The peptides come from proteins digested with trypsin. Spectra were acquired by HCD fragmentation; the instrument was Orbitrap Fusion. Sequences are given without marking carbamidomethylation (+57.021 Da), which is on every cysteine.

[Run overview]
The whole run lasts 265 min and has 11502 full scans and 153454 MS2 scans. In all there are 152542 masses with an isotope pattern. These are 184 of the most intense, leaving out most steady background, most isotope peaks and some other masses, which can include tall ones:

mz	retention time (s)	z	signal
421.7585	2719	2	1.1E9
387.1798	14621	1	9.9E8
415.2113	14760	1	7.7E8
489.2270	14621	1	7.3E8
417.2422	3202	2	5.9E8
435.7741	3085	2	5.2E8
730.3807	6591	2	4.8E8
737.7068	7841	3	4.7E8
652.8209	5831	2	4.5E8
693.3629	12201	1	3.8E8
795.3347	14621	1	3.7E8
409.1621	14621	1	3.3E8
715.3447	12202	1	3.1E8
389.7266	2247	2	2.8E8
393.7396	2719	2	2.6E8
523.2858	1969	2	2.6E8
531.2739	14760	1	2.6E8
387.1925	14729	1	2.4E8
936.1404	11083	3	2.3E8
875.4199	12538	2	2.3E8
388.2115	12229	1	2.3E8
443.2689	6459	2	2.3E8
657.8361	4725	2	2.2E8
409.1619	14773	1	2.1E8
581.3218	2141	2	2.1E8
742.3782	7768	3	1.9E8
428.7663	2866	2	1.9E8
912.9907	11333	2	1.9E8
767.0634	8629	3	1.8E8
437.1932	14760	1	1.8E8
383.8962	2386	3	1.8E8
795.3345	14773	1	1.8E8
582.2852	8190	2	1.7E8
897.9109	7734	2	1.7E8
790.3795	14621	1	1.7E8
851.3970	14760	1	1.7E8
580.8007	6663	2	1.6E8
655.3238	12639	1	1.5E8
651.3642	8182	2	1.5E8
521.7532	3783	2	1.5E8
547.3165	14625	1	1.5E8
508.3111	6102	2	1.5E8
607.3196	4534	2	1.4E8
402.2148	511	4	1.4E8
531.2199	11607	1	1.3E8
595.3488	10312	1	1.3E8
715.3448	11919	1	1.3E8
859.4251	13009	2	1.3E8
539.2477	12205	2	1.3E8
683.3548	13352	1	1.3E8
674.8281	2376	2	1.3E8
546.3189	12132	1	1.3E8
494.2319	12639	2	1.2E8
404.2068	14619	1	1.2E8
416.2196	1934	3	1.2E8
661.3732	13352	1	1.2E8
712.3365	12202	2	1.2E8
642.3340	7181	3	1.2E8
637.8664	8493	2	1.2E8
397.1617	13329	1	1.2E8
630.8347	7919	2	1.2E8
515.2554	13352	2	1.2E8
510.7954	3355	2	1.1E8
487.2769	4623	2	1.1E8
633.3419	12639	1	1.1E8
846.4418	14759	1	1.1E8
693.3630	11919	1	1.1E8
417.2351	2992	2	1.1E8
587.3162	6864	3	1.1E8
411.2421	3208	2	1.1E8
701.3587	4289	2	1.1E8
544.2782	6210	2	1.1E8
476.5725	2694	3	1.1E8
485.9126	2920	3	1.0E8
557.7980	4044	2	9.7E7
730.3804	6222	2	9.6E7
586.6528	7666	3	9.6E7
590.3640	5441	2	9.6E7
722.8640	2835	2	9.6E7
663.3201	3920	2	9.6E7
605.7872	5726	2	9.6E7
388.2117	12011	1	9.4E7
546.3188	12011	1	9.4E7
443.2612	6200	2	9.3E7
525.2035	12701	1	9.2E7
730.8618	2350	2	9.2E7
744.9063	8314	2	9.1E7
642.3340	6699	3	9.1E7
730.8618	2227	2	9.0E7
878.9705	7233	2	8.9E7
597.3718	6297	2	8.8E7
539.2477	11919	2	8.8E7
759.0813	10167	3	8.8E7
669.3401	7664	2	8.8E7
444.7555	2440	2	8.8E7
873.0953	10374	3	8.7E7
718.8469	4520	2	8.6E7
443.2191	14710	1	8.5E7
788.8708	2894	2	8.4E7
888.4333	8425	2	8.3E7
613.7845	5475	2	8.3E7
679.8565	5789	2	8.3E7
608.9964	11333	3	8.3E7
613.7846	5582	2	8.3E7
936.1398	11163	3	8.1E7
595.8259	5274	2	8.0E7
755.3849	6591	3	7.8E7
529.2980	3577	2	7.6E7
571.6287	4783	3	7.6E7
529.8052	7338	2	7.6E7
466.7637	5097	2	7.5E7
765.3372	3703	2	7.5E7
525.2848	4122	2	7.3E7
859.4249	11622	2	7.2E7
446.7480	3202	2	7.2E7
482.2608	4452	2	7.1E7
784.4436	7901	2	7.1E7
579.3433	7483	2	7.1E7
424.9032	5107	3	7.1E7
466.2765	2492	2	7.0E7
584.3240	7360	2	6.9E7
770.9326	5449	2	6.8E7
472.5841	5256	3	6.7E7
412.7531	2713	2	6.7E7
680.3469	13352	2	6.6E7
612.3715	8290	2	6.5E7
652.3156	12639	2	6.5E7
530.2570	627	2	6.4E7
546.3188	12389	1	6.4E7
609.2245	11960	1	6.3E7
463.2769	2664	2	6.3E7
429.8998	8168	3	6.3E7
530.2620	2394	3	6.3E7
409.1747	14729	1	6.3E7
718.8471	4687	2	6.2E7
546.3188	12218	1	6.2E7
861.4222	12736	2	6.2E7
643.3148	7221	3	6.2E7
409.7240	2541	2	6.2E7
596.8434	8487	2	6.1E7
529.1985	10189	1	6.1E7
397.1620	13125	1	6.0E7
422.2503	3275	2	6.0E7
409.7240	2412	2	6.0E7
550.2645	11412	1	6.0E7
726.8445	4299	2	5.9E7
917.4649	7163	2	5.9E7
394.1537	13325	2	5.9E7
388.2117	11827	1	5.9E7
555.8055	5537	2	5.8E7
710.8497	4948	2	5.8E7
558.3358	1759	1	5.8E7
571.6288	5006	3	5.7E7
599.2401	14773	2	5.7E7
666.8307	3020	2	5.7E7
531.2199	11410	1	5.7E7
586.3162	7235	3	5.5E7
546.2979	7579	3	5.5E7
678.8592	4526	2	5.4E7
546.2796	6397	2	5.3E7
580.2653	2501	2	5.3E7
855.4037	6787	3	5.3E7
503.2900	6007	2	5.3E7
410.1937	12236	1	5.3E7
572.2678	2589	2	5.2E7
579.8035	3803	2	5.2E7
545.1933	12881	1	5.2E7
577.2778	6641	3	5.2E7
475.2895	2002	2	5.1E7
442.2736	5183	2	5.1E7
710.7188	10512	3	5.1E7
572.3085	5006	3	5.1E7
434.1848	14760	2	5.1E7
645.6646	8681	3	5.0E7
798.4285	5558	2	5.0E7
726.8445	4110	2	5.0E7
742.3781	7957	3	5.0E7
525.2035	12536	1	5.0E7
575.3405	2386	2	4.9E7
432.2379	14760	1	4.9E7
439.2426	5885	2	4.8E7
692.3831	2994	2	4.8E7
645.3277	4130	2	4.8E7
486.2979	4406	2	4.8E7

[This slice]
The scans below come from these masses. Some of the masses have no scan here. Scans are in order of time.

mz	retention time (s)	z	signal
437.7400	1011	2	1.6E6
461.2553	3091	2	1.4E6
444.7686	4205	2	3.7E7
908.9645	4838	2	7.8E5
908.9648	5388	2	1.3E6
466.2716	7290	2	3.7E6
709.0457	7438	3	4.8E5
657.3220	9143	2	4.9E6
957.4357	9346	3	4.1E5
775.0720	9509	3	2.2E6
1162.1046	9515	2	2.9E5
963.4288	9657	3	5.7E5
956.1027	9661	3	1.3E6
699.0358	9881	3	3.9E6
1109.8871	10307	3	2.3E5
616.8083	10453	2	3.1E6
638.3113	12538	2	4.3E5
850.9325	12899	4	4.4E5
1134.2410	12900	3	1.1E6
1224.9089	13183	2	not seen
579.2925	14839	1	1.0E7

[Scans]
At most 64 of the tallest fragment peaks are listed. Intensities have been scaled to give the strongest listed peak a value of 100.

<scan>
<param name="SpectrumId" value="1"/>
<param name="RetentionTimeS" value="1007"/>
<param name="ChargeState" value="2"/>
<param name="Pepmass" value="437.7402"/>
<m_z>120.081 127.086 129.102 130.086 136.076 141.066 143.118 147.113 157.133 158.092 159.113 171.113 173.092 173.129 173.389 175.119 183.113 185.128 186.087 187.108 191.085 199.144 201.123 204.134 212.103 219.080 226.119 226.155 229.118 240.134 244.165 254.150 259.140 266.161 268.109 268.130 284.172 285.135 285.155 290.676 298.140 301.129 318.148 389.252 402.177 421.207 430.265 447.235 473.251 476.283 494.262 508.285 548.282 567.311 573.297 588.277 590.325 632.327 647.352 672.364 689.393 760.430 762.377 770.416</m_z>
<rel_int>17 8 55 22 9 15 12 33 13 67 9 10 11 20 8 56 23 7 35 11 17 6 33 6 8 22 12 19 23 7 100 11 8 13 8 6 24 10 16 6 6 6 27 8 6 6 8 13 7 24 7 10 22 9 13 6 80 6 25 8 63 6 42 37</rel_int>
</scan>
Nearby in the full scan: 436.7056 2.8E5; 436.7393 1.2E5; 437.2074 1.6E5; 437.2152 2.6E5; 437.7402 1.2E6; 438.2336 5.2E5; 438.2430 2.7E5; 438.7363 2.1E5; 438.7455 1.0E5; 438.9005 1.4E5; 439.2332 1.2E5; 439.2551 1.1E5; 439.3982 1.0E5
Fragment annotation:
mz,ion
175.119,y1 +R
389.252,y3 +LT
476.283,y4 +S
590.325,y5 +N
689.393,y6 +V
760.430,y7 +A
186.087,b2 +NA
285.155,b3 +V
259.140,y2-17
573.297,y5-17
672.364,y6-17
268.130,b3-17
158.092,a2
Possible identities:
  NAVNSLTR (0.95)

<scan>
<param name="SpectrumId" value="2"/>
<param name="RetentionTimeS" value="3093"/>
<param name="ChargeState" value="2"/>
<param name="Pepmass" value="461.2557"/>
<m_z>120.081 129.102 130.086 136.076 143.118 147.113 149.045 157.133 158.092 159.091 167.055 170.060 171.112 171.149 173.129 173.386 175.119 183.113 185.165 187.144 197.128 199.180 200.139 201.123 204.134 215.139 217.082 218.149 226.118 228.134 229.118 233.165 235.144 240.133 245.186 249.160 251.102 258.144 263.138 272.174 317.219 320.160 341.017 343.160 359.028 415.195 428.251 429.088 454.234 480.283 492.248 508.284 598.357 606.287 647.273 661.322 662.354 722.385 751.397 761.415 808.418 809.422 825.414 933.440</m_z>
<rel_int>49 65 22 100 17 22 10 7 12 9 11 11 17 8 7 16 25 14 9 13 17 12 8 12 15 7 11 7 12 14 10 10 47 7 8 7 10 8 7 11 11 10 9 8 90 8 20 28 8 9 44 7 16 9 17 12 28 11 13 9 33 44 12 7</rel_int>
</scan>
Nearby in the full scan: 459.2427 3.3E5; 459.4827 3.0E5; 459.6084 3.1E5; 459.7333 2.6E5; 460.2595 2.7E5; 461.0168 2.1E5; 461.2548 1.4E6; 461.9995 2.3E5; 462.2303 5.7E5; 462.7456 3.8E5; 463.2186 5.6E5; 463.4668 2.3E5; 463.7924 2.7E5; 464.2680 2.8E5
Fragment annotation:
mz,ion
147.113,y1 +K
204.134,y2 +G
317.219,y3 +L
480.283,y4 +Y
751.397,y7 +GDV
808.418,y8 +G
171.112,b2 +LG
228.134,b3 +G
343.160,b4 +D
129.102,y1-18
130.086,y1-17
143.118,a2
200.139,a3
136.076,Imm-Y
Possible identities:
  LGGDVYLGK (0.99)

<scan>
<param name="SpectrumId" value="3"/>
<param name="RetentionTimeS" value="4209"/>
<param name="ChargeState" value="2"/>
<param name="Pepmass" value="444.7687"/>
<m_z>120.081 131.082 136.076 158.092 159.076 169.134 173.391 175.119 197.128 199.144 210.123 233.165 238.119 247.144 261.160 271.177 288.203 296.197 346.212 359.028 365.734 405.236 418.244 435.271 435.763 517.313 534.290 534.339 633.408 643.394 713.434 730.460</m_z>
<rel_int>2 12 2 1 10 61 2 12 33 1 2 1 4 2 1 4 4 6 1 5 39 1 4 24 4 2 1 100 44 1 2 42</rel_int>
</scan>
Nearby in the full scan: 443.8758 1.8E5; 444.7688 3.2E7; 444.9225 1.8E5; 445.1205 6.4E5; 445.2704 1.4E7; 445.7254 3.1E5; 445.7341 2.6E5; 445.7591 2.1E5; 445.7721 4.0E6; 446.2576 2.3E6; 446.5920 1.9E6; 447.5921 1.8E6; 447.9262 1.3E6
Fragment annotation:
mz,ion
175.119,y1 +R
288.203,y2 +I
435.271,y3 +F
534.339,y4 +V
633.408,y5 +V
730.460,y6 +P
365.734,y6^2
159.076,b2 +GT
158.092,y1-17
271.177,y2-17
418.244,y3-17
517.313,y4-17
713.434,y6-17
238.119,b3-18
131.082,a2
435.763,precursor-18^2
169.134,internal-PV-28
197.128,internal-PV
199.144,internal-VV
233.165,internal-FI-28
247.144,internal-VF
261.160,internal-FI
296.197,internal-PVV
346.212,internal-VVF
120.081,Imm-F
Possible identities:
  GTPVVFIR (0.99)

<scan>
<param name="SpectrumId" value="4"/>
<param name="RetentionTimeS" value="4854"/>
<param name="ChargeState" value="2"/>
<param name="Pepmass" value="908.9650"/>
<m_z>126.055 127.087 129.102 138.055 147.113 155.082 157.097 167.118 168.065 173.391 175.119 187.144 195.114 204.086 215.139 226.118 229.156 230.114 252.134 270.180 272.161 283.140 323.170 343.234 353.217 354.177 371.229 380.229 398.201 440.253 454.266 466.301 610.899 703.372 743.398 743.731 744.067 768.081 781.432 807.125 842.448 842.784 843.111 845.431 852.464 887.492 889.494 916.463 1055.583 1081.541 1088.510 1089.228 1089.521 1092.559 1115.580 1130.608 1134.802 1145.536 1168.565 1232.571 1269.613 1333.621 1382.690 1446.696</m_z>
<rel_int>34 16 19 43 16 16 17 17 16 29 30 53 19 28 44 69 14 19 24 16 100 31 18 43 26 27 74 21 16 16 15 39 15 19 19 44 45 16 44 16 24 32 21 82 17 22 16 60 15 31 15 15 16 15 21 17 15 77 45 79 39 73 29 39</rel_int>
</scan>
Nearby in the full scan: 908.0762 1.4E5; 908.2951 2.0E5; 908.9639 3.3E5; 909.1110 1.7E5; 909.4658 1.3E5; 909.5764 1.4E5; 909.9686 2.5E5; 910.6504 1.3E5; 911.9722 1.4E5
Fragment annotation:
mz,ion
175.119,y1 +R
845.431,y8
916.463,y9 +A
1088.510,y11 +GD
1145.536,y12 +G
1232.571,y13 +S
1333.621,y14 +T
1446.696,y15 +L
215.139,b2 +TI
272.161,b3 +G
371.229,b4 +V
781.432,y8-64
852.464,y9-64
1081.541,y12-64
1168.565,y13-64
353.217,b4-18
466.301,b5-18
1269.613,b14-18
187.144,a2
343.234,a4
129.102,internal-GV-28
157.097,internal-GV
270.180,internal-IGV
1089.521,y11 iso1
Possible identities:
  TIGVLTSGGDAPAM[+15.9949]NAAVR (0.99)

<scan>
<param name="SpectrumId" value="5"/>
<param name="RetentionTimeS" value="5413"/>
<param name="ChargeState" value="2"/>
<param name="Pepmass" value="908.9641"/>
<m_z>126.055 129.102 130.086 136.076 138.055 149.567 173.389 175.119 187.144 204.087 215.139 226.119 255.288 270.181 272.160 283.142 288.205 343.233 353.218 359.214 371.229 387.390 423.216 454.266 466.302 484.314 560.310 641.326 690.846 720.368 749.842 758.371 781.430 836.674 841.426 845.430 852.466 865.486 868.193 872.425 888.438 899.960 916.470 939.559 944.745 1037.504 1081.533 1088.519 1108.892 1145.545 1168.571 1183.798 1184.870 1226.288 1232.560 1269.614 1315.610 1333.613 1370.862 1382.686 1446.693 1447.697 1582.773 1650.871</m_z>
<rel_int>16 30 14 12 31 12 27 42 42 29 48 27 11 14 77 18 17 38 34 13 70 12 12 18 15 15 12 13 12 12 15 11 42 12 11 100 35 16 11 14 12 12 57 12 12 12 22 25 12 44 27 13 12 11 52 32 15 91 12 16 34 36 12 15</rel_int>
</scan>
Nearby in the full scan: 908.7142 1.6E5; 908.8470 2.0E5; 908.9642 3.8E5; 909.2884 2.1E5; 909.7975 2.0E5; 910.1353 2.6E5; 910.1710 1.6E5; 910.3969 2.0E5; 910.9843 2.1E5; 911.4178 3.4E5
The same precursor as scan 4, but 9 min later. The peaks in common include that scan's y1, y8, y9, y11, y12, y13, y14 and y15.
Fragment annotation:
mz,ion
175.119,y1 +R
845.430,y8
916.470,y9 +A
1088.519,y11 +GD
1145.545,y12 +G
1232.560,y13 +S
1333.613,y14 +T
1446.693,y15 +L
215.139,b2 +TI
272.160,b3 +G
371.229,b4 +V
484.314,b5 +L
781.430,y8-64
852.466,y9-64
1081.533,y12-64
1168.571,y13-64
1315.610,y14-18
353.218,b4-18
466.302,b5-18
1269.614,b14-18
187.144,a2
343.233,a4
899.960,precursor-18^2
270.181,internal-IGV
1447.697,y15 iso1
Possible identities:
  TIGVLTSGGDAPAM[+15.9949]NAAVR (0.99)

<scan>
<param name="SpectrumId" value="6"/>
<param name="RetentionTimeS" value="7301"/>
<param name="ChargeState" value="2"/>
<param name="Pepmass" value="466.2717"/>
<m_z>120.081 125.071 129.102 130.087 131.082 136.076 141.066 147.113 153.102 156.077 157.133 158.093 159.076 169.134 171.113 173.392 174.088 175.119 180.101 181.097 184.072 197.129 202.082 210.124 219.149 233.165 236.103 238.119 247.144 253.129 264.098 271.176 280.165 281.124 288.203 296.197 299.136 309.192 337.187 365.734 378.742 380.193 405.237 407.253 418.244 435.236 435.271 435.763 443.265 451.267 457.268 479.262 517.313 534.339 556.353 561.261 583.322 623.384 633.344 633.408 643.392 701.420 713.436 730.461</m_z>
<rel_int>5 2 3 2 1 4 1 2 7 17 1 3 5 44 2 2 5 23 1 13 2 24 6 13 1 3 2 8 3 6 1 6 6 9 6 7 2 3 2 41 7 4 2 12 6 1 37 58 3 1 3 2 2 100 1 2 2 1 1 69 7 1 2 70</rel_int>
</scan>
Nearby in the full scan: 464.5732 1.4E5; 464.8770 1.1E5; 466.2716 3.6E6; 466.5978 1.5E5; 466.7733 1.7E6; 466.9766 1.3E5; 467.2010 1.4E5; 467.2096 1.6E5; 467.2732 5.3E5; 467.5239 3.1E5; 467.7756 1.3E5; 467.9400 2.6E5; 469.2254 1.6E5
Against scan 3, this peptide measures about 43.01 Da heavier. Shared peaks include scan 3's y1, y2, y3, y4, y5, y6 and y6^2. Shifted by that mass: scan 3's b2 to 202.082.
Fragment annotation:
mz,ion
175.119,y1 +R
288.203,y2 +I
435.271,y3 +F
534.339,y4 +V
633.408,y5 +V
730.461,y6 +P
365.734,y6^2
202.082,b2 +[+43.0058]-GT
299.136,b3 +P
158.093,y1-17
271.176,y2-17
418.244,y3-17
517.313,y4-17
713.436,y6-17
407.253,y7-18^2
184.072,b2-18
281.124,b3-18
380.193,b4-18
479.262,b5-18
174.088,a2
457.268,precursor-18^2
169.134,internal-PV-28
197.129,internal-PV
219.149,internal-VF-28
247.144,internal-VF
296.197,internal-PVV
443.265,internal-PVVF
556.353,internal-PVVFI
120.081,Imm-F
Possible identities:
  [+43.0058]-GTPVVFIR (0.80)

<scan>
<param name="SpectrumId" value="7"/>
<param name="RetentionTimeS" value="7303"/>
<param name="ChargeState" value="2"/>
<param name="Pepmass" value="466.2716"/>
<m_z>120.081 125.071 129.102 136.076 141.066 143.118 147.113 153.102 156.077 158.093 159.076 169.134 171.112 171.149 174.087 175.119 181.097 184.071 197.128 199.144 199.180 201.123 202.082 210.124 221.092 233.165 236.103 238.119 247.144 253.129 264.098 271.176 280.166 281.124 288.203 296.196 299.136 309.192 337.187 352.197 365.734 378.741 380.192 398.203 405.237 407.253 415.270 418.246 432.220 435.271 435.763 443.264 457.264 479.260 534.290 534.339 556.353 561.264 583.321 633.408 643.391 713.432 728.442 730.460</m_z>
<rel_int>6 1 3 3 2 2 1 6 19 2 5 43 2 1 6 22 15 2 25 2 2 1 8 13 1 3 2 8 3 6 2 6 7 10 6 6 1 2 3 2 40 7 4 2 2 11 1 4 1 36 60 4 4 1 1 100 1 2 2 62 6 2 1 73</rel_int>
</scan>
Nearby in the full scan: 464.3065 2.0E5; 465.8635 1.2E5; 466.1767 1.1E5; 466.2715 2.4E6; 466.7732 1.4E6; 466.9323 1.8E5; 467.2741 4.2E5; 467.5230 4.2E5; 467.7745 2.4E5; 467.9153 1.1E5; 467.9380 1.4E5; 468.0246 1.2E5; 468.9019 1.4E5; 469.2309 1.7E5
Against scan 3, this peptide measures about 43.01 Da heavier. Shared peaks include that scan's y1, y2, y3, y4, y5, y6 and y6^2. Shifted by that mass: that scan's b2 to 202.082.
Fragment annotation:
mz,ion
175.119,y1 +R
288.203,y2 +I
435.271,y3 +F
534.339,y4 +V
633.408,y5 +V
730.460,y6 +P
365.734,y6^2
202.082,b2 +[+43.0058]-GT
299.136,b3 +P
398.203,b4 +V
158.093,y1-17
271.176,y2-17
418.246,y3-17
713.432,y6-17
407.253,y7-18^2
184.071,b2-18
281.124,b3-18
380.192,b4-18
479.260,b5-18
174.087,a2
457.264,precursor-18^2
169.134,internal-PV-28
171.149,internal-VV-28
197.128,internal-PV
199.144,internal-VV
247.144,internal-VF
296.196,internal-PVV
443.264,internal-PVVF
556.353,internal-PVVFI
120.081,Imm-F
Possible identities:
  [+43.0058]-GTPVVFIR (0.80)

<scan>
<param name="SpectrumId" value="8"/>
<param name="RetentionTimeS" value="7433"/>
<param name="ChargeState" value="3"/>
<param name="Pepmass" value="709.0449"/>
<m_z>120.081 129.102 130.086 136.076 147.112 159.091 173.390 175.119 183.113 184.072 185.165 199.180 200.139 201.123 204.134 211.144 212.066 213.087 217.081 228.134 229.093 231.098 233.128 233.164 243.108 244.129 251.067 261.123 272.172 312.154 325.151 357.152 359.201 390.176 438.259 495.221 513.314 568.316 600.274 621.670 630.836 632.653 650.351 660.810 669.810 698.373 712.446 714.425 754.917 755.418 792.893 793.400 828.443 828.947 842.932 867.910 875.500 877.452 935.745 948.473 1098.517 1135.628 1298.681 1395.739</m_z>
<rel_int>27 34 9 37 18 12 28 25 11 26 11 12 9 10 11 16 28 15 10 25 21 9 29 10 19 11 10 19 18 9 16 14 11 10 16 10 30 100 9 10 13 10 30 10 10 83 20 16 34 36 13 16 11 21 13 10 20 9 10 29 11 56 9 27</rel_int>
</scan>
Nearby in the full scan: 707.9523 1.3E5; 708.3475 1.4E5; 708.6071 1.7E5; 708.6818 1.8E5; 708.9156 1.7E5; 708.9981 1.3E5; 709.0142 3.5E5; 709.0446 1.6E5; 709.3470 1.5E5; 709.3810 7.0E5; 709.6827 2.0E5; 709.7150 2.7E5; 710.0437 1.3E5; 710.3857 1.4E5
Fragment annotation:
mz,ion
175.119,y1 +R
513.314,y5
712.446,y7 +AK
438.259,y8^2 +Y
1135.628,y10 +PY
568.316,y10^2
1298.681,y11 +Y
1395.739,y12 +P
698.373,y12^2
754.917,y13^2 +L
828.443,y14^2 +F
228.134,b2 +IN
325.151,b3-17
600.274,b5-17
200.139,a2
211.144,internal-LP
229.093,internal-NN
233.128,internal-PY-28
243.108,internal-NQ
261.123,internal-PY
357.152,internal-NNQ
390.176,internal-NQF
495.221,internal-PYYA
120.081,Imm-F
136.076,Imm-Y
755.418,y13^2 iso1
828.947,y14^2 iso1
Possible identities:
  INNQFLPYPYYAKPAAVR (0.99)

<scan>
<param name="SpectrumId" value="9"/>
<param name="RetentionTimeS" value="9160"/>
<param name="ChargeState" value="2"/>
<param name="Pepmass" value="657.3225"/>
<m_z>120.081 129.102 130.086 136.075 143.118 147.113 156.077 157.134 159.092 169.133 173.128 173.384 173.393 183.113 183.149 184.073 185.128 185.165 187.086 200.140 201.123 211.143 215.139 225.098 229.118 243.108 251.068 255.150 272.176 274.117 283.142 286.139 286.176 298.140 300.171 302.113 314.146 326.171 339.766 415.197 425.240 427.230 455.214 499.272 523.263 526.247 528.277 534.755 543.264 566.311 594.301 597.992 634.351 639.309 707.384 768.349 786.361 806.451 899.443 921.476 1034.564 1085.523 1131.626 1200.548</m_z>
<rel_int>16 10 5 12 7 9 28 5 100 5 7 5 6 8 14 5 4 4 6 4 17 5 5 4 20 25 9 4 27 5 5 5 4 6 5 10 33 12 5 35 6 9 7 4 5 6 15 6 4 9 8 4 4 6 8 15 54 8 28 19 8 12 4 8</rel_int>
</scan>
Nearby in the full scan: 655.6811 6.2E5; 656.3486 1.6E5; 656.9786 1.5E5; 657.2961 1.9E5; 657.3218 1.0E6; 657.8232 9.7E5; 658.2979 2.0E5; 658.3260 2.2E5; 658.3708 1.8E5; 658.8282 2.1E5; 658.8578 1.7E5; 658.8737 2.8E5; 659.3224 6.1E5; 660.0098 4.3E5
Fragment annotation:
mz,ion
156.077,y1 +H
243.108,y2 +S
314.146,y3 +A
427.230,y4 +I
899.443,y8
1085.523,y9 +W
543.264,y9^2
1200.548,y10 +D
229.118,b2 +ID
415.197,b3 +W
528.277,b4 +I
786.361,b6 +EE
225.098,y2-18
639.309,b5-18
768.349,b6-18
201.123,a2
157.134,internal-IA-28
185.128,internal-IA
215.139,internal-TI
272.176,internal-WI-28
274.117,internal-DW-28
286.176,internal-TIA
300.171,internal-WI
302.113,internal-DW
159.092,Imm-W
Possible identities:
  IDWIEETIASH (0.99)

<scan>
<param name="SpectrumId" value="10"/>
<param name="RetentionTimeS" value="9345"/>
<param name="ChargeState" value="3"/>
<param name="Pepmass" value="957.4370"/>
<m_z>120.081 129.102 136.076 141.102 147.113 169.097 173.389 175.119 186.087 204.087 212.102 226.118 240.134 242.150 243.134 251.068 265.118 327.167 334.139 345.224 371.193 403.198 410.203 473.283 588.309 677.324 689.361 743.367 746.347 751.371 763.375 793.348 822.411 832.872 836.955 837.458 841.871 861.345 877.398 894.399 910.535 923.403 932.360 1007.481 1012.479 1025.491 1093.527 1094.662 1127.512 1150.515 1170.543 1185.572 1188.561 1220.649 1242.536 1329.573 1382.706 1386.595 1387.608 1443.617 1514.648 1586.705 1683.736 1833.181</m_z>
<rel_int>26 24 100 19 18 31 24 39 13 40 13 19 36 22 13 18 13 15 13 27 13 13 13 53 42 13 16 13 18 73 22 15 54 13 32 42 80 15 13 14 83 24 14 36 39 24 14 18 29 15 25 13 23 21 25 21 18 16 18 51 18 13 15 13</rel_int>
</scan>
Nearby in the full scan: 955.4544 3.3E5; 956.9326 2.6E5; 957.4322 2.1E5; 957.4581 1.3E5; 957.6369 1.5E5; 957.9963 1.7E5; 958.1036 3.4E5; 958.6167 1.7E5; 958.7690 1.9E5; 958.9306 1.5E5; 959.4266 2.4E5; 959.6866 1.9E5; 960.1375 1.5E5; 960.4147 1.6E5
Fragment annotation:
mz,ion
175.119,y1 +R
345.224,y3 +GI
473.283,y4 +Q
588.309,y5 +D
751.371,y6 +Y
822.411,y7 +A
1012.479,y8 +W[+3.9949]
1127.512,y9 +D
1242.536,y10 +D
1329.573,y11 +S
1386.595,y12 +G
1443.617,y13 +G
1514.648,y14 +A
793.348,y15^2 +A
841.871,y16^2 +P
923.403,y17^2 +Y
265.118,b2 +YT
1025.491,b10
1188.561,b11 +Y
403.198,y7-17^2
832.872,y16-18^2
894.399,b9-18
1007.481,b10-18
1170.543,b11-18
141.102,internal-PA-28
169.097,internal-PA
186.087,internal-QG
212.102,internal-GPG
226.118,internal-PGA
240.134,internal-PAA
327.167,internal-PGAT
136.076,Imm-Y
1387.608,y12 iso1
Possible identities:
  YTYGPGATTIYPAAGGSDDW[+3.9949]AYDQGIR (0.90)

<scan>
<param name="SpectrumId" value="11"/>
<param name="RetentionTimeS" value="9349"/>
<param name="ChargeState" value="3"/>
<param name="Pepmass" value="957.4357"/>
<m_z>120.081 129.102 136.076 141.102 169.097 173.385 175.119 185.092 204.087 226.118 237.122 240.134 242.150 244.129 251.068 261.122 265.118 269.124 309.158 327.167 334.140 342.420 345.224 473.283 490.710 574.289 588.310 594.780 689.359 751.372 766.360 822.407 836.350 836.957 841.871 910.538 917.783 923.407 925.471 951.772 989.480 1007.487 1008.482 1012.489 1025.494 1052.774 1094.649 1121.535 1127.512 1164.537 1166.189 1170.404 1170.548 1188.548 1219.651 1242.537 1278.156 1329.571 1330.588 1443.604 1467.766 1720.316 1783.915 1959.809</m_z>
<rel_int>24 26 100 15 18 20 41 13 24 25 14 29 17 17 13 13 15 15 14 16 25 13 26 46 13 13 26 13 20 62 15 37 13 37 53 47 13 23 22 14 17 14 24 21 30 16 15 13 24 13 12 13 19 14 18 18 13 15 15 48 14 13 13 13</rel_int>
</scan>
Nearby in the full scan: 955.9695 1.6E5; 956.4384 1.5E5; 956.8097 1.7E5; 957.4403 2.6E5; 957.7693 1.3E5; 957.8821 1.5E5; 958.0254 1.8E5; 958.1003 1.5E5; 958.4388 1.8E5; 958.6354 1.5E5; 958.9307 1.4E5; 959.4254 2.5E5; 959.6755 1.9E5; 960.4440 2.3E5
Same precursor as scan 10 and at about the same time. The peaks in common include that scan's y7, y8, y9, y10, y11, y13, y16^2 and y17^2.
Fragment annotation:
mz,ion
175.119,y1 +R
345.224,y3 +GI
473.283,y4 +Q
588.310,y5 +D
751.372,y6 +Y
822.407,y7 +A
1012.489,y8 +W[+3.9949]
1127.512,y9 +D
1242.537,y10 +D
1329.571,y11 +S
1443.604,y13 +GG
841.871,y16^2 +PAA
923.407,y17^2 +Y
265.118,b2 +YT
1025.494,b10
1188.548,b11 +Y
1007.487,b10-18
1170.548,b11-18
237.122,a2
141.102,internal-PA-28
169.097,internal-PA
226.118,internal-PGA
240.134,internal-PAA
261.122,internal-YP
327.167,internal-PGAT
136.076,Imm-Y
Possible identities:
  YTYGPGATTIYPAAGGSDDW[+3.9949]AYDQGIR (0.90)

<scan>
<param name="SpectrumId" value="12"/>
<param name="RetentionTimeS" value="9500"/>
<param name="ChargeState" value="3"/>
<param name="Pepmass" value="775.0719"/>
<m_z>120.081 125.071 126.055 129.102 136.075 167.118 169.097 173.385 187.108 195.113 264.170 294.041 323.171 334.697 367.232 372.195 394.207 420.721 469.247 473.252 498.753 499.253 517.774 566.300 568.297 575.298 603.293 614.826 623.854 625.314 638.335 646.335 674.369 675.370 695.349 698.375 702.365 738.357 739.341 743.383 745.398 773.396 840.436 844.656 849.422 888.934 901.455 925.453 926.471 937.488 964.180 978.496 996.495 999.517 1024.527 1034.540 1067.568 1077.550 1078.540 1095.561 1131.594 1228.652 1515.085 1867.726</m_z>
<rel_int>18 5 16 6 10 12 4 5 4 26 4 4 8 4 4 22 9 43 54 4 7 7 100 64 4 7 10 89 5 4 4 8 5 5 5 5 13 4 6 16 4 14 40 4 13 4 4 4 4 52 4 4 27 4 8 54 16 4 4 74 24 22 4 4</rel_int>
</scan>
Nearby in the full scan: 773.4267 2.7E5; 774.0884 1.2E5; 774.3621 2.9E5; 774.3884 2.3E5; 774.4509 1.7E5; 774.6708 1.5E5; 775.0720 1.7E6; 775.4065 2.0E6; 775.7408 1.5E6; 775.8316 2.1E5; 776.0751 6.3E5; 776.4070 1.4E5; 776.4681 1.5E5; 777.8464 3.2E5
Fragment annotation:
mz,ion
646.335,y6
743.383,y7 +P
372.195,y7^2
840.436,y8 +P
420.721,y8^2
937.488,y9 +P
469.247,y9^2
1034.540,y10 +P
517.774,y10^2
1131.594,y11 +P
566.300,y11^2
1228.652,y12 +P
614.826,y12^2
169.097,b2 +AP
394.207,b4 +PQ
638.335,b6 +PF
695.349,b7 +G
849.422,b9 +PG
996.495,b10 +F
1095.561,b11 +V
473.252,b5-18
1077.550,b11-18
1078.540,b11-17
1067.568,a11
167.118,internal-PP-28
195.113,internal-PP
323.171,internal-PPQ
603.293,internal-PFGPGF
120.081,Imm-F
136.075,Imm-Y
Possible identities:
  APPQPFGPGFVPPPPPPPYGPGR (0.99)

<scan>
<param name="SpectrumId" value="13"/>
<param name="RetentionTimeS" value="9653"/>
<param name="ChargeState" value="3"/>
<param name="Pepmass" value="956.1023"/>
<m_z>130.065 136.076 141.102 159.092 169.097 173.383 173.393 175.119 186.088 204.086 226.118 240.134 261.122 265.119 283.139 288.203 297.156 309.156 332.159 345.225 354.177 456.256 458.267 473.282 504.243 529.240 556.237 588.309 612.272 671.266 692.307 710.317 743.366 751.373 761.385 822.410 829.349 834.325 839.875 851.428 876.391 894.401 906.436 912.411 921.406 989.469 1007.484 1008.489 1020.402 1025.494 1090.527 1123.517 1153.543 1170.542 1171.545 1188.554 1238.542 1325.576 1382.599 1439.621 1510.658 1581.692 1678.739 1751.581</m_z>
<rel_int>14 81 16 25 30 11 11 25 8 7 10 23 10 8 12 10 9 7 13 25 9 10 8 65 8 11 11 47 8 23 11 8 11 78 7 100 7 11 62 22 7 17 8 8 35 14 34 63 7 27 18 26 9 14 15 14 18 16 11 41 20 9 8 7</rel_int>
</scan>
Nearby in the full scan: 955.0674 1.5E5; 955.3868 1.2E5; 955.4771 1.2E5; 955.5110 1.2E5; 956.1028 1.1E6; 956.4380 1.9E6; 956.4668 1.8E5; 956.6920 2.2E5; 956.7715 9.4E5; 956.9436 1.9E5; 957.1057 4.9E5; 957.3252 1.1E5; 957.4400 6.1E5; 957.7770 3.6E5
Against scan 11, this peptide measures about 4.00 Da lighter. Shared peaks include scan 11's b10, b11, y1, y3, y4, y5, y6 and y7. Moved by the same mass: scan 11's y8 to 1008.489, y9 to 1123.517, y10 to 1238.542, y11 to 1325.576, y13 to 1439.621.
Fragment annotation:
mz,ion
175.119,y1 +R
288.203,y2 +I
345.225,y3 +G
473.282,y4 +Q
588.309,y5 +D
751.373,y6 +Y
822.410,y7 +A
1008.489,y8 +W
1123.517,y9 +D
1238.542,y10 +D
1325.576,y11 +S
1382.599,y12 +G
1439.621,y13 +G
1510.658,y14 +A
1581.692,y15 +A
1678.739,y16 +P
839.875,y16^2
921.406,y17^2 +Y
265.119,b2 +YT
710.317,b7
912.411,b9 +TT
1025.494,b10 +I
1188.554,b11 +Y
456.256,y4-17
692.307,b7-18
894.401,b9-18
1007.484,b10-18
1170.542,b11-18
141.102,internal-PA-28
169.097,internal-PA
186.088,internal-QG
226.118,internal-PGA
240.134,internal-PAA
261.122,internal-YP
283.139,internal-GPGA
297.156,internal-PAAG
332.159,internal-YPA
354.177,internal-PAAGG
136.076,Imm-Y
159.092,Imm-W
1171.545,b11-18 iso1
Possible identities:
  YTYGPGATTIYPAAGGSDDWAYDQGIR (0.99)

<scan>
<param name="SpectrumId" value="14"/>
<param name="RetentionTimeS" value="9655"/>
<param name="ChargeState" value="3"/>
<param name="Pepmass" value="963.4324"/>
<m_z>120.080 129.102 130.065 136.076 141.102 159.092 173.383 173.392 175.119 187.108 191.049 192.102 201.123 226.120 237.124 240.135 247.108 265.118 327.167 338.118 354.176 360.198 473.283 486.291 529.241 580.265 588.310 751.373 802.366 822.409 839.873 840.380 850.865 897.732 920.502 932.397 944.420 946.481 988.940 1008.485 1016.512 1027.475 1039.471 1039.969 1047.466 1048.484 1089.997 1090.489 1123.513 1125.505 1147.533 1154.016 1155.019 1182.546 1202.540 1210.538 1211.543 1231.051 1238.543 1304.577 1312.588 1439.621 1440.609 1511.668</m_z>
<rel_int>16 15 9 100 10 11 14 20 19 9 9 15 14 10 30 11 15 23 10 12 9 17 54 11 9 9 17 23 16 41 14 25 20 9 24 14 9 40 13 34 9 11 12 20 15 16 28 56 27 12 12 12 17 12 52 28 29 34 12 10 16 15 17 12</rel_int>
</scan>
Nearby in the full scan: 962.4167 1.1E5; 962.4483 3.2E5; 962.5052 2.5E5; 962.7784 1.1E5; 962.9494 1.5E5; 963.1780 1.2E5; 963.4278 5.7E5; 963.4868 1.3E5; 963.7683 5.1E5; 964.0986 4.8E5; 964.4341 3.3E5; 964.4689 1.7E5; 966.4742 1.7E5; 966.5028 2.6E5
Fragment annotation: none made
Possible identities: none found

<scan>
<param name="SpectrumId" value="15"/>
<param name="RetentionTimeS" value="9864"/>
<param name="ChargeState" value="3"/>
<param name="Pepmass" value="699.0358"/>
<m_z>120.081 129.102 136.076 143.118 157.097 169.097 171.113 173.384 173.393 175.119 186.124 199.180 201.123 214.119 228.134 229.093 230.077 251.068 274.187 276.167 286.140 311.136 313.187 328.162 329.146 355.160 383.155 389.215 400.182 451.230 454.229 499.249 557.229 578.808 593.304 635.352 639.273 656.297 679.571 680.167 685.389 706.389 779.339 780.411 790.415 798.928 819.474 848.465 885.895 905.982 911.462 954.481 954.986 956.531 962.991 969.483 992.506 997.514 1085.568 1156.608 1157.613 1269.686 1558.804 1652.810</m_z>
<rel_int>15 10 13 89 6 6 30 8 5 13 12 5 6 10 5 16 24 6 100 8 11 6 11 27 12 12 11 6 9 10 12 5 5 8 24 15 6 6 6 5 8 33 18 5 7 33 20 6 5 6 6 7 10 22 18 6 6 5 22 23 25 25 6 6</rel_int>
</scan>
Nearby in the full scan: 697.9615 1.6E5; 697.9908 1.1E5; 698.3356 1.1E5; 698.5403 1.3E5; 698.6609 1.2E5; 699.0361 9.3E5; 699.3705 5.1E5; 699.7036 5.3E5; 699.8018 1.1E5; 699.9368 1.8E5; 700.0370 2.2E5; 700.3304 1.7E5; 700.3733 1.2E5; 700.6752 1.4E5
Fragment annotation:
mz,ion
175.119,y1 +R
274.187,y2 +V
389.215,y3 +D
593.304,y5 +GF
706.389,y6 +I
819.474,y7 +I
956.531,y8 +H
1085.568,y9 +E
1156.608,y10 +A
578.808,y10^2
1269.686,y11 +I
635.352,y11^2
798.928,y14^2 +NNV
848.465,y15^2 +V
962.991,y17^2 +DN
171.113,b2 +AV
286.140,b3 +D
400.182,b4 +N
499.249,b5 +V
780.411,b15^2
911.462,b17^2 +FD
790.415,y14-17^2
954.481,y17-17^2
383.155,b4-17
992.506,b10-18
143.118,a2
186.124,internal-NV-28
214.119,internal-NV
229.093,internal-NN
230.077,internal-DN
328.162,internal-NVN
329.146,internal-VDN
451.230,internal-IAEH
120.081,Imm-F
954.986,y17-17^2 iso1
1157.613,y10 iso1
Possible identities:
  AVDNVNNVIAEHIIGFDVR (0.99)

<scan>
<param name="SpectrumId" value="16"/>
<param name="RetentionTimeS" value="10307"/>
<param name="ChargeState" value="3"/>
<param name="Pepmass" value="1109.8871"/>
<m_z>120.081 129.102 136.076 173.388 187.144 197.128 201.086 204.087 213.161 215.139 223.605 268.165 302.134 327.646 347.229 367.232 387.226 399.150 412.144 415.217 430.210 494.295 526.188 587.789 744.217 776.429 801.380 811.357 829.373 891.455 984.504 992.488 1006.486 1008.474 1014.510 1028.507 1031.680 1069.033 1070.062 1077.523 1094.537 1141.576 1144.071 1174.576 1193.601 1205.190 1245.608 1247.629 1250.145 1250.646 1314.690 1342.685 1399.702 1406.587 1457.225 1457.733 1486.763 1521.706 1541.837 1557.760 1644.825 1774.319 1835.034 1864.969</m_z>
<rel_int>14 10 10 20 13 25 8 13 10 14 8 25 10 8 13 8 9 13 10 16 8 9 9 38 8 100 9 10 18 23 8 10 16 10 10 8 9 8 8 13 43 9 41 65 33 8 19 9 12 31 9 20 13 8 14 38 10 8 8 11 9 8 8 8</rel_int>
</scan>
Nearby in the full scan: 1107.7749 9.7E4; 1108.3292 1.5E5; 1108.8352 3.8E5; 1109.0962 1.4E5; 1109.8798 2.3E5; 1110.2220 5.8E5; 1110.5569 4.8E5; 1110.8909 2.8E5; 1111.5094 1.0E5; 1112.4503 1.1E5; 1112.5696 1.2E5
Fragment annotation:
mz,ion
347.229,y3 +SLK
494.295,y4 +F
776.429,y7 +PNA
891.455,y8 +D
1006.486,y9 +D
1077.523,y10 +A
1174.576,y11 +P
587.789,y11^2
1245.608,y12 +A
1486.763,y15 +AGL
992.488,y19^2
1094.537,y21^2 +GF
1144.071,y22^2 +V
1193.601,y23^2 +V
1250.145,y24^2 +I
1342.685,y26^2 +GQ
1399.702,y27^2 +N
1457.225,y28^2 +D
215.139,b2 +LT
415.217,b4 +AE
829.373,b8
129.102,y1-18
197.128,b2-18
268.165,b3-18
811.357,b8-18
1069.033,b21-17^2
187.144,a2
387.226,a4
201.086,internal-AE
213.161,internal-IV
302.134,internal-TAE
399.150,internal-PADD
430.210,internal-PNAF
120.081,Imm-F
1250.646,y24^2 iso1
1457.733,y28^2 iso1
Possible identities:
  LTAEDNGQIVVGFRPEDAGLAPADDPNAFSLK (0.99)

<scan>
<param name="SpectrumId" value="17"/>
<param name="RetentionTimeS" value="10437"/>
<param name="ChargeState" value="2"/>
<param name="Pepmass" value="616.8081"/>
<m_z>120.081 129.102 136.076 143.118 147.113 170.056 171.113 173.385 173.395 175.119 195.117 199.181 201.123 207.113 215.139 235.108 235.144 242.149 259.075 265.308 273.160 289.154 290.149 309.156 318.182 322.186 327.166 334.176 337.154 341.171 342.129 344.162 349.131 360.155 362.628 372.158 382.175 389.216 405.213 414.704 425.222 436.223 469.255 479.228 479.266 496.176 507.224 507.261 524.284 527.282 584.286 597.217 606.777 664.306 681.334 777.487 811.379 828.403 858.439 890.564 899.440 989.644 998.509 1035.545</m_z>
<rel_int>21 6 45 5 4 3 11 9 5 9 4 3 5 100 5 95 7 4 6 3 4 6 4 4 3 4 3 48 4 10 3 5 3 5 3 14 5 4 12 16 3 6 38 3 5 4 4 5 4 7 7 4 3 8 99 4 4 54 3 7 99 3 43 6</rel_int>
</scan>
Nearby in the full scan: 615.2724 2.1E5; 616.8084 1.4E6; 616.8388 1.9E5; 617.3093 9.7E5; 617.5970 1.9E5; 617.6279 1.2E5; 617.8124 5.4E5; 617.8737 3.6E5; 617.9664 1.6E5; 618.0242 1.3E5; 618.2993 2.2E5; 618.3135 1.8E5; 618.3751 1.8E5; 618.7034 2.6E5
Fragment annotation:
mz,ion
175.119,y1 +R
322.186,y2 +F
469.255,y3 +F
584.286,y4 +D
681.334,y5 +P
341.171,y5^2
828.403,y6 +F
414.704,y6^2
899.440,y7 +A
998.509,y8 +V
235.108,b2 +AY
334.176,b3 +V
405.213,b4 +A
664.306,y5-17
811.379,y6-17
207.113,a2
143.118,internal-VA-28
171.113,internal-VA
318.182,internal-VAF
360.155,internal-FPD
507.224,internal-FPDF
120.081,Imm-F
136.076,Imm-Y
Possible identities:
  AYVAFPDFFR (0.99)

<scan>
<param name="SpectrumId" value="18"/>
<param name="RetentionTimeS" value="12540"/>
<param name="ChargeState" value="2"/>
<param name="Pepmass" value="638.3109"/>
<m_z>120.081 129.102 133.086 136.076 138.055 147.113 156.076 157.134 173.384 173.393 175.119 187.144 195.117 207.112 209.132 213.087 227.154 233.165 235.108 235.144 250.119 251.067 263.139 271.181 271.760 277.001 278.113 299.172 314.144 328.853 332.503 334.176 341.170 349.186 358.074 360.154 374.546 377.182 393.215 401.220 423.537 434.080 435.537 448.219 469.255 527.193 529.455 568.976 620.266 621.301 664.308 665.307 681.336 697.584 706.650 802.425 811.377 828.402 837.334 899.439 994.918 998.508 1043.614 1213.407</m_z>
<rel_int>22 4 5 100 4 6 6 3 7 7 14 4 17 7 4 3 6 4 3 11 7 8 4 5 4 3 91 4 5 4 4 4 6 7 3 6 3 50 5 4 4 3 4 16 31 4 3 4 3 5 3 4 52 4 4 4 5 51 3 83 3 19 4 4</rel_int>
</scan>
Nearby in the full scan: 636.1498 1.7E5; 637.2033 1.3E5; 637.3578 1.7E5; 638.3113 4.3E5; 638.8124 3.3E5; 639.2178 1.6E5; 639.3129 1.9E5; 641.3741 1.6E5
Against scan 17, this peptide measures about 43.01 Da heavier. Recurring here: scan 17's y1, y3, y5, y5^2, y6, y7 and y8. Moved by the same mass: that scan's b2 to 278.113, b3 to 377.182, b4 to 448.219.
Fragment annotation:
mz,ion
175.119,y1 +R
469.255,y3 +FF
681.336,y5 +PD
341.170,y5^2
828.402,y6 +F
899.439,y7 +A
998.508,y8 +V
278.113,b2 +[+43.0058]-AY
377.182,b3 +V
448.219,b4 +A
664.308,y5-17
811.377,y6-17
250.119,a2
349.186,a3
213.087,internal-PD
235.144,internal-YV-28
263.139,internal-YV
334.176,internal-YVA
360.154,internal-FPD
120.081,Imm-F
136.076,Imm-Y
Possible identities:
  [+43.0058]-AYVAFPDFFR (0.85)

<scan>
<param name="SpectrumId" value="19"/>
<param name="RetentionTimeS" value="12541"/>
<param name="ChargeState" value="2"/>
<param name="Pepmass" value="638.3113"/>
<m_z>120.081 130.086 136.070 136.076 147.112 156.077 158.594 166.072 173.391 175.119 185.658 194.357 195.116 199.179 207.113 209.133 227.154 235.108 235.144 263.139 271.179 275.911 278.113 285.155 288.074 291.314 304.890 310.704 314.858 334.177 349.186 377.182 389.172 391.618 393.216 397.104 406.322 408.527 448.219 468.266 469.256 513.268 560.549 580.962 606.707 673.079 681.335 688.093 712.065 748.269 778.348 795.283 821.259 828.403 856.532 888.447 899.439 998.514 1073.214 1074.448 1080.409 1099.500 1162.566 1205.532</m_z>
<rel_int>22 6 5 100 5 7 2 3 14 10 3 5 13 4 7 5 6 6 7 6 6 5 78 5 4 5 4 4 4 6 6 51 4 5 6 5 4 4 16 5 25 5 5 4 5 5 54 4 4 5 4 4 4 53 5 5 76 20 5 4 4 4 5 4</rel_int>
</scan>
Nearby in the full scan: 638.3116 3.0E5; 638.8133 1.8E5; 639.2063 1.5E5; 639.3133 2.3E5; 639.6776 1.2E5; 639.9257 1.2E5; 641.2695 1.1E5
Same precursor as scan 18 and at about the same time. The peaks in common include that scan's b3, b4, y1, y3, y5, y6, y7 and y8.
Fragment annotation:
mz,ion
175.119,y1 +R
469.256,y3 +FF
681.335,y5 +PD
828.403,y6 +F
899.439,y7 +A
998.514,y8 +V
278.113,b2 +[+43.0058]-AY
377.182,b3 +V
448.219,b4 +A
349.186,a3
235.144,internal-YV-28
263.139,internal-YV
334.177,internal-YVA
120.081,Imm-F
136.076,Imm-Y
Possible identities:
  [+43.0058]-AYVAFPDFFR (0.85)

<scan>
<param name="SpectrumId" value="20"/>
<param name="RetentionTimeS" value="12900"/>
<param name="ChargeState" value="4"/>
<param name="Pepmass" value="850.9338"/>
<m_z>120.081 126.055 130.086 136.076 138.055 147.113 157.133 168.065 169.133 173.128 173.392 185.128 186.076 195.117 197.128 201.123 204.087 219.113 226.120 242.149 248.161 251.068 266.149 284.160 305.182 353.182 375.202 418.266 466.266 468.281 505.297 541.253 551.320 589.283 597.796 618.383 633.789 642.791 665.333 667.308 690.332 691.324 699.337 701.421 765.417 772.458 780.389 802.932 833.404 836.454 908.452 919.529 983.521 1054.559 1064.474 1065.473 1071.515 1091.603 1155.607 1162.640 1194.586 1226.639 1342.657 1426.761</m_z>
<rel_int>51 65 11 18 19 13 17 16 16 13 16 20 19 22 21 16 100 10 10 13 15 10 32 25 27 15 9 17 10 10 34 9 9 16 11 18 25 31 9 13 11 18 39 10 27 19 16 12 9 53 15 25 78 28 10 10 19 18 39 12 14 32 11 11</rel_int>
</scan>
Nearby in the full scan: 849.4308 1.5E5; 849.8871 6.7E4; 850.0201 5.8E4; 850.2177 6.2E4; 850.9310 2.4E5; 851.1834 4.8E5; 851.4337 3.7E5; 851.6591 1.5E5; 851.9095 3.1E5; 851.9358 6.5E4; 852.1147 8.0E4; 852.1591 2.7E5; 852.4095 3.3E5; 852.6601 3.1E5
Fragment annotation:
mz,ion
147.113,y1 +K
248.161,y2 +T
305.182,y3 +G
418.266,y4 +L
505.297,y5 +S
618.383,y6 +L
765.417,y7 +M[+15.9949]
836.454,y8 +A
983.521,y9 +F
1054.559,y10 +A
1155.607,y11 +T
1226.639,y12 +A
1426.761,y14 +SI
242.149,b2 +QL
665.333,b6
541.253,b10^2
1194.586,b11 +I
597.796,b11^2
130.086,y1-17
201.123,y4-17^2
701.421,y7-64
772.458,y8-64
919.529,y9-64
1091.603,y11-64
1162.640,y12-64
802.932,y16-18^2
1064.474,b10-17
589.283,b11-17^2
157.133,internal-LA-28
169.133,internal-PV-28
185.128,internal-LA
197.128,internal-PV
219.113,internal-AF
266.149,internal-PVS-18
284.160,internal-PVS
375.202,internal-NIF
468.281,internal-PVSIA
120.081,Imm-F
1065.473,b10-17 iso1
Possible identities:
  QLAHQSNSTNIFFS[+203.0794]PVSIATAFAM[+15.9949]LSLGTK (0.55)
  QLAHQSNSTNIFFSPVS[+203.0794]IATAFAM[+15.9949]LSLGTK (0.05)
Too few site-determining ions to place the modification firmly.

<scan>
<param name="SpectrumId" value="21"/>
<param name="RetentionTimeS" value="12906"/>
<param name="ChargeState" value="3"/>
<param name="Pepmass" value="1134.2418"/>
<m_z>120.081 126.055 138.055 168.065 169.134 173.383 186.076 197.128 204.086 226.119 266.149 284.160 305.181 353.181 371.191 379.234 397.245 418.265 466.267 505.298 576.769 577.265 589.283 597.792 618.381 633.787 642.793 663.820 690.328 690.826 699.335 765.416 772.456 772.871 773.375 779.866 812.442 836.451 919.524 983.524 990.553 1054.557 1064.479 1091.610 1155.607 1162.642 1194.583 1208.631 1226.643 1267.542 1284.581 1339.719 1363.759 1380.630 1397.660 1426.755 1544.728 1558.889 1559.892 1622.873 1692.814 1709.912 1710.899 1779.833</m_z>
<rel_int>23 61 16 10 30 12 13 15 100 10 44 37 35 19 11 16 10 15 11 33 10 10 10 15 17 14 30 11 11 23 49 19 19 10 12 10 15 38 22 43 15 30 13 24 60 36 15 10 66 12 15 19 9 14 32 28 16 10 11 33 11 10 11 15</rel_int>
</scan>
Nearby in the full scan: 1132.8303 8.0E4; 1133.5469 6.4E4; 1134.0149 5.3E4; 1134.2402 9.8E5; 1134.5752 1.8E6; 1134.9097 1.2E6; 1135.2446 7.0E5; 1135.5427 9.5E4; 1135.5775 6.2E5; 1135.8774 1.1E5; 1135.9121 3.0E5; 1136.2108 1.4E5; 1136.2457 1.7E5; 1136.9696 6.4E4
Fragment annotation:
mz,ion
305.181,y3 +GTK
418.265,y4 +L
505.298,y5 +S
618.381,y6 +L
765.416,y7 +M[+15.9949]
836.451,y8 +A
983.524,y9 +F
1054.557,y10 +A
1155.607,y11 +T
1226.643,y12 +A
1339.719,y13 +I
1426.755,y14 +S
1622.873,y16 +PV
1709.912,y17 +S
1284.581,b10
642.793,b10^2
1397.660,b11 +I
699.335,b11^2
1544.728,b12 +F
772.871,b12^2
772.456,y8-64
919.524,y9-64
990.553,y10-64
1091.610,y11-64
1162.642,y12-64
1208.631,y12-18
1558.889,y16-64
576.769,b9-18^2
1267.542,b10-17
633.787,b10-18^2
1380.630,b11-17
690.328,b11-18^2
690.826,b11-17^2
169.134,internal-PV-28
197.128,internal-PV
266.149,internal-SPV-18
284.160,internal-SPV
371.191,internal-SPVS
397.245,internal-PVSI
120.081,Imm-F
577.265,b9-18^2 iso1
773.375,b12^2 iso1
1559.892,y16-64 iso1
Possible identities:
  QLAHQSN[+203.0794]STNIFFSPVSIATAFAM[+15.9949]LSLGTK (0.30)
  QLAHQSNSTN[+203.0794]IFFSPVSIATAFAM[+15.9949]LSLGTK (0.30)
  QLAHQS[+203.0794]NSTNIFFSPVSIATAFAM[+15.9949]LSLGTK (0.10)
  QLAHQSNS[+203.0794]TNIFFSPVSIATAFAM[+15.9949]LSLGTK (0.10)
Too few site-determining ions to place the modification firmly.

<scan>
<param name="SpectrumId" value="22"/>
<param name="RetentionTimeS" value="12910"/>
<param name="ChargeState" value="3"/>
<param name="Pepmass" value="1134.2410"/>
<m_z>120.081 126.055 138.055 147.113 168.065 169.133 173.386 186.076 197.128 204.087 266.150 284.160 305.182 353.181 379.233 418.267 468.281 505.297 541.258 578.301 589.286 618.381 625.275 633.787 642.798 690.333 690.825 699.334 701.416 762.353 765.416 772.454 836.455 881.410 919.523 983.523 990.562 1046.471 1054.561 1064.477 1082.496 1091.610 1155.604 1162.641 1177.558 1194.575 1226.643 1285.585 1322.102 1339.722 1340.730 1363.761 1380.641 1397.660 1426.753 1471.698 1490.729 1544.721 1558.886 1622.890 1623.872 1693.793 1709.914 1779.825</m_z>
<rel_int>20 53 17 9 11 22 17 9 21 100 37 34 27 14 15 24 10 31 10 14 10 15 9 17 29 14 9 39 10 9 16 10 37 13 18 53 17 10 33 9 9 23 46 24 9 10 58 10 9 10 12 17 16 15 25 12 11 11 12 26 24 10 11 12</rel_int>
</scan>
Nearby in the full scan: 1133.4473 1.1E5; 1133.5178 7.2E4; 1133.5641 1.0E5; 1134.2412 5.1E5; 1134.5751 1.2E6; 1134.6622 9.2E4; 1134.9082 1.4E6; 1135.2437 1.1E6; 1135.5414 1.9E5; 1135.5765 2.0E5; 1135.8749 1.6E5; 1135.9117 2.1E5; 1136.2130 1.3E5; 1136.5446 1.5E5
Fragment annotation:
mz,ion
147.113,y1 +K
305.182,y3 +GT
418.267,y4 +L
505.297,y5 +S
618.381,y6 +L
765.416,y7 +M[+15.9949]
836.455,y8 +A
983.523,y9 +F
1054.561,y10 +A
1155.604,y11 +T
1226.643,y12 +A
1339.722,y13 +I
1426.753,y14 +S
1622.890,y16 +PV
1709.914,y17 +S
578.301,b5
642.798,b10^2
1397.660,b11 +I
699.334,b11^2
1544.721,b12 +F
701.416,y7-64
772.454,y8-64
919.523,y9-64
990.562,y10-64
1091.610,y11-64
1162.641,y12-64
1558.886,y16-64
762.353,b7-17
633.787,b10-18^2
1380.641,b11-17
690.333,b11-18^2
690.825,b11-17^2
881.410,b14-17^2
169.133,internal-PV-28
197.128,internal-PV
266.150,internal-SPV-18
284.160,internal-SPV
468.281,internal-PVSIA
120.081,Imm-F
1340.730,y13 iso1
Possible identities:
  QLAHQSNSTN[+203.0794]IFFSPVSIATAFAM[+15.9949]LSLGTK (0.45)
  QLAHQSNS[+203.0794]TNIFFSPVSIATAFAM[+15.9949]LSLGTK (0.15)
  QLAHQSNST[+203.0794]NIFFSPVSIATAFAM[+15.9949]LSLGTK (0.10)
  QLAHQSN[+203.0794]STNIFFSPVSIATAFAM[+15.9949]LSLGTK (0.10)
Too few site-determining ions to place the modification firmly.

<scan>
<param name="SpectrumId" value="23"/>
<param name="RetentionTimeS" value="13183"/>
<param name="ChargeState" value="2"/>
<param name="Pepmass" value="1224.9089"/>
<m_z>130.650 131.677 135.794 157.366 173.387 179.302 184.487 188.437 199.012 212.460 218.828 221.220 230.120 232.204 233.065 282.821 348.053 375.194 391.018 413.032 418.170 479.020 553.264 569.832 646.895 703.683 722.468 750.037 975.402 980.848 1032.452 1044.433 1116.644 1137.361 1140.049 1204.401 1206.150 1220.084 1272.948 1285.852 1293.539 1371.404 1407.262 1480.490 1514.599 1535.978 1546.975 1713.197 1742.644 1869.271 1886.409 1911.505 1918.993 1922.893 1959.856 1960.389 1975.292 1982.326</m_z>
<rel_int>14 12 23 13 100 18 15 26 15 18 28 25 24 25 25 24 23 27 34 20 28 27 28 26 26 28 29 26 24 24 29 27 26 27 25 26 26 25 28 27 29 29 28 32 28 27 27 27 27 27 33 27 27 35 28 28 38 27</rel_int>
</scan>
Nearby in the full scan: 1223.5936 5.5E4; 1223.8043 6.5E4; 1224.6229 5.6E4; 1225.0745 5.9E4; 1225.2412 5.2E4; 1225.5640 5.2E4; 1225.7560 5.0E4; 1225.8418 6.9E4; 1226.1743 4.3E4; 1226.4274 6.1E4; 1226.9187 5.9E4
Fragment annotation: none made
Possible identities: no peptide assigned

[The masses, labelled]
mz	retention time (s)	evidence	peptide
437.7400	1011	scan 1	NAVNSLTR
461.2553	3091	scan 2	LGGDVYLGK
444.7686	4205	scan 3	GTPVVFIR
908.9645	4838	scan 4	TIGVLTSGGDAPAM[+15.9949]NAAVR
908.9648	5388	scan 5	TIGVLTSGGDAPAM[+15.9949]NAAVR
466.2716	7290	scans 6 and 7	[+43.0058]-GTPVVFIR (uncertain)
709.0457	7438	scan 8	INNQFLPYPYYAKPAAVR
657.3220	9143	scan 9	IDWIEETIASH
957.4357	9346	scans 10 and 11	YTYGPGATTIYPAAGGSDDW[+3.9949]AYDQGIR
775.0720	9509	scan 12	APPQPFGPGFVPPPPPPPYGPGR
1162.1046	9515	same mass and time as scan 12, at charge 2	APPQPFGPGFVPPPPPPPYGPGR
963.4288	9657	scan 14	unlabelled
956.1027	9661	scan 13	YTYGPGATTIYPAAGGSDDWAYDQGIR
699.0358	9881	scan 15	AVDNVNNVIAEHIIGFDVR
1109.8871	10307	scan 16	LTAEDNGQIVVGFRPEDAGLAPADDPNAFSLK
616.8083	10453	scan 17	AYVAFPDFFR
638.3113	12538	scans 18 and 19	[+43.0058]-AYVAFPDFFR
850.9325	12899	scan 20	QLAHQSNSTNIFFS[+203.0794]PVSIATAFAM[+15.9949]LSLGTK (uncertain)
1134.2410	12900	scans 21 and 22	QLAHQSNSTN[+203.0794]IFFSPVSIATAFAM[+15.9949]LSLGTK (site uncertain)
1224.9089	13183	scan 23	unlabelled
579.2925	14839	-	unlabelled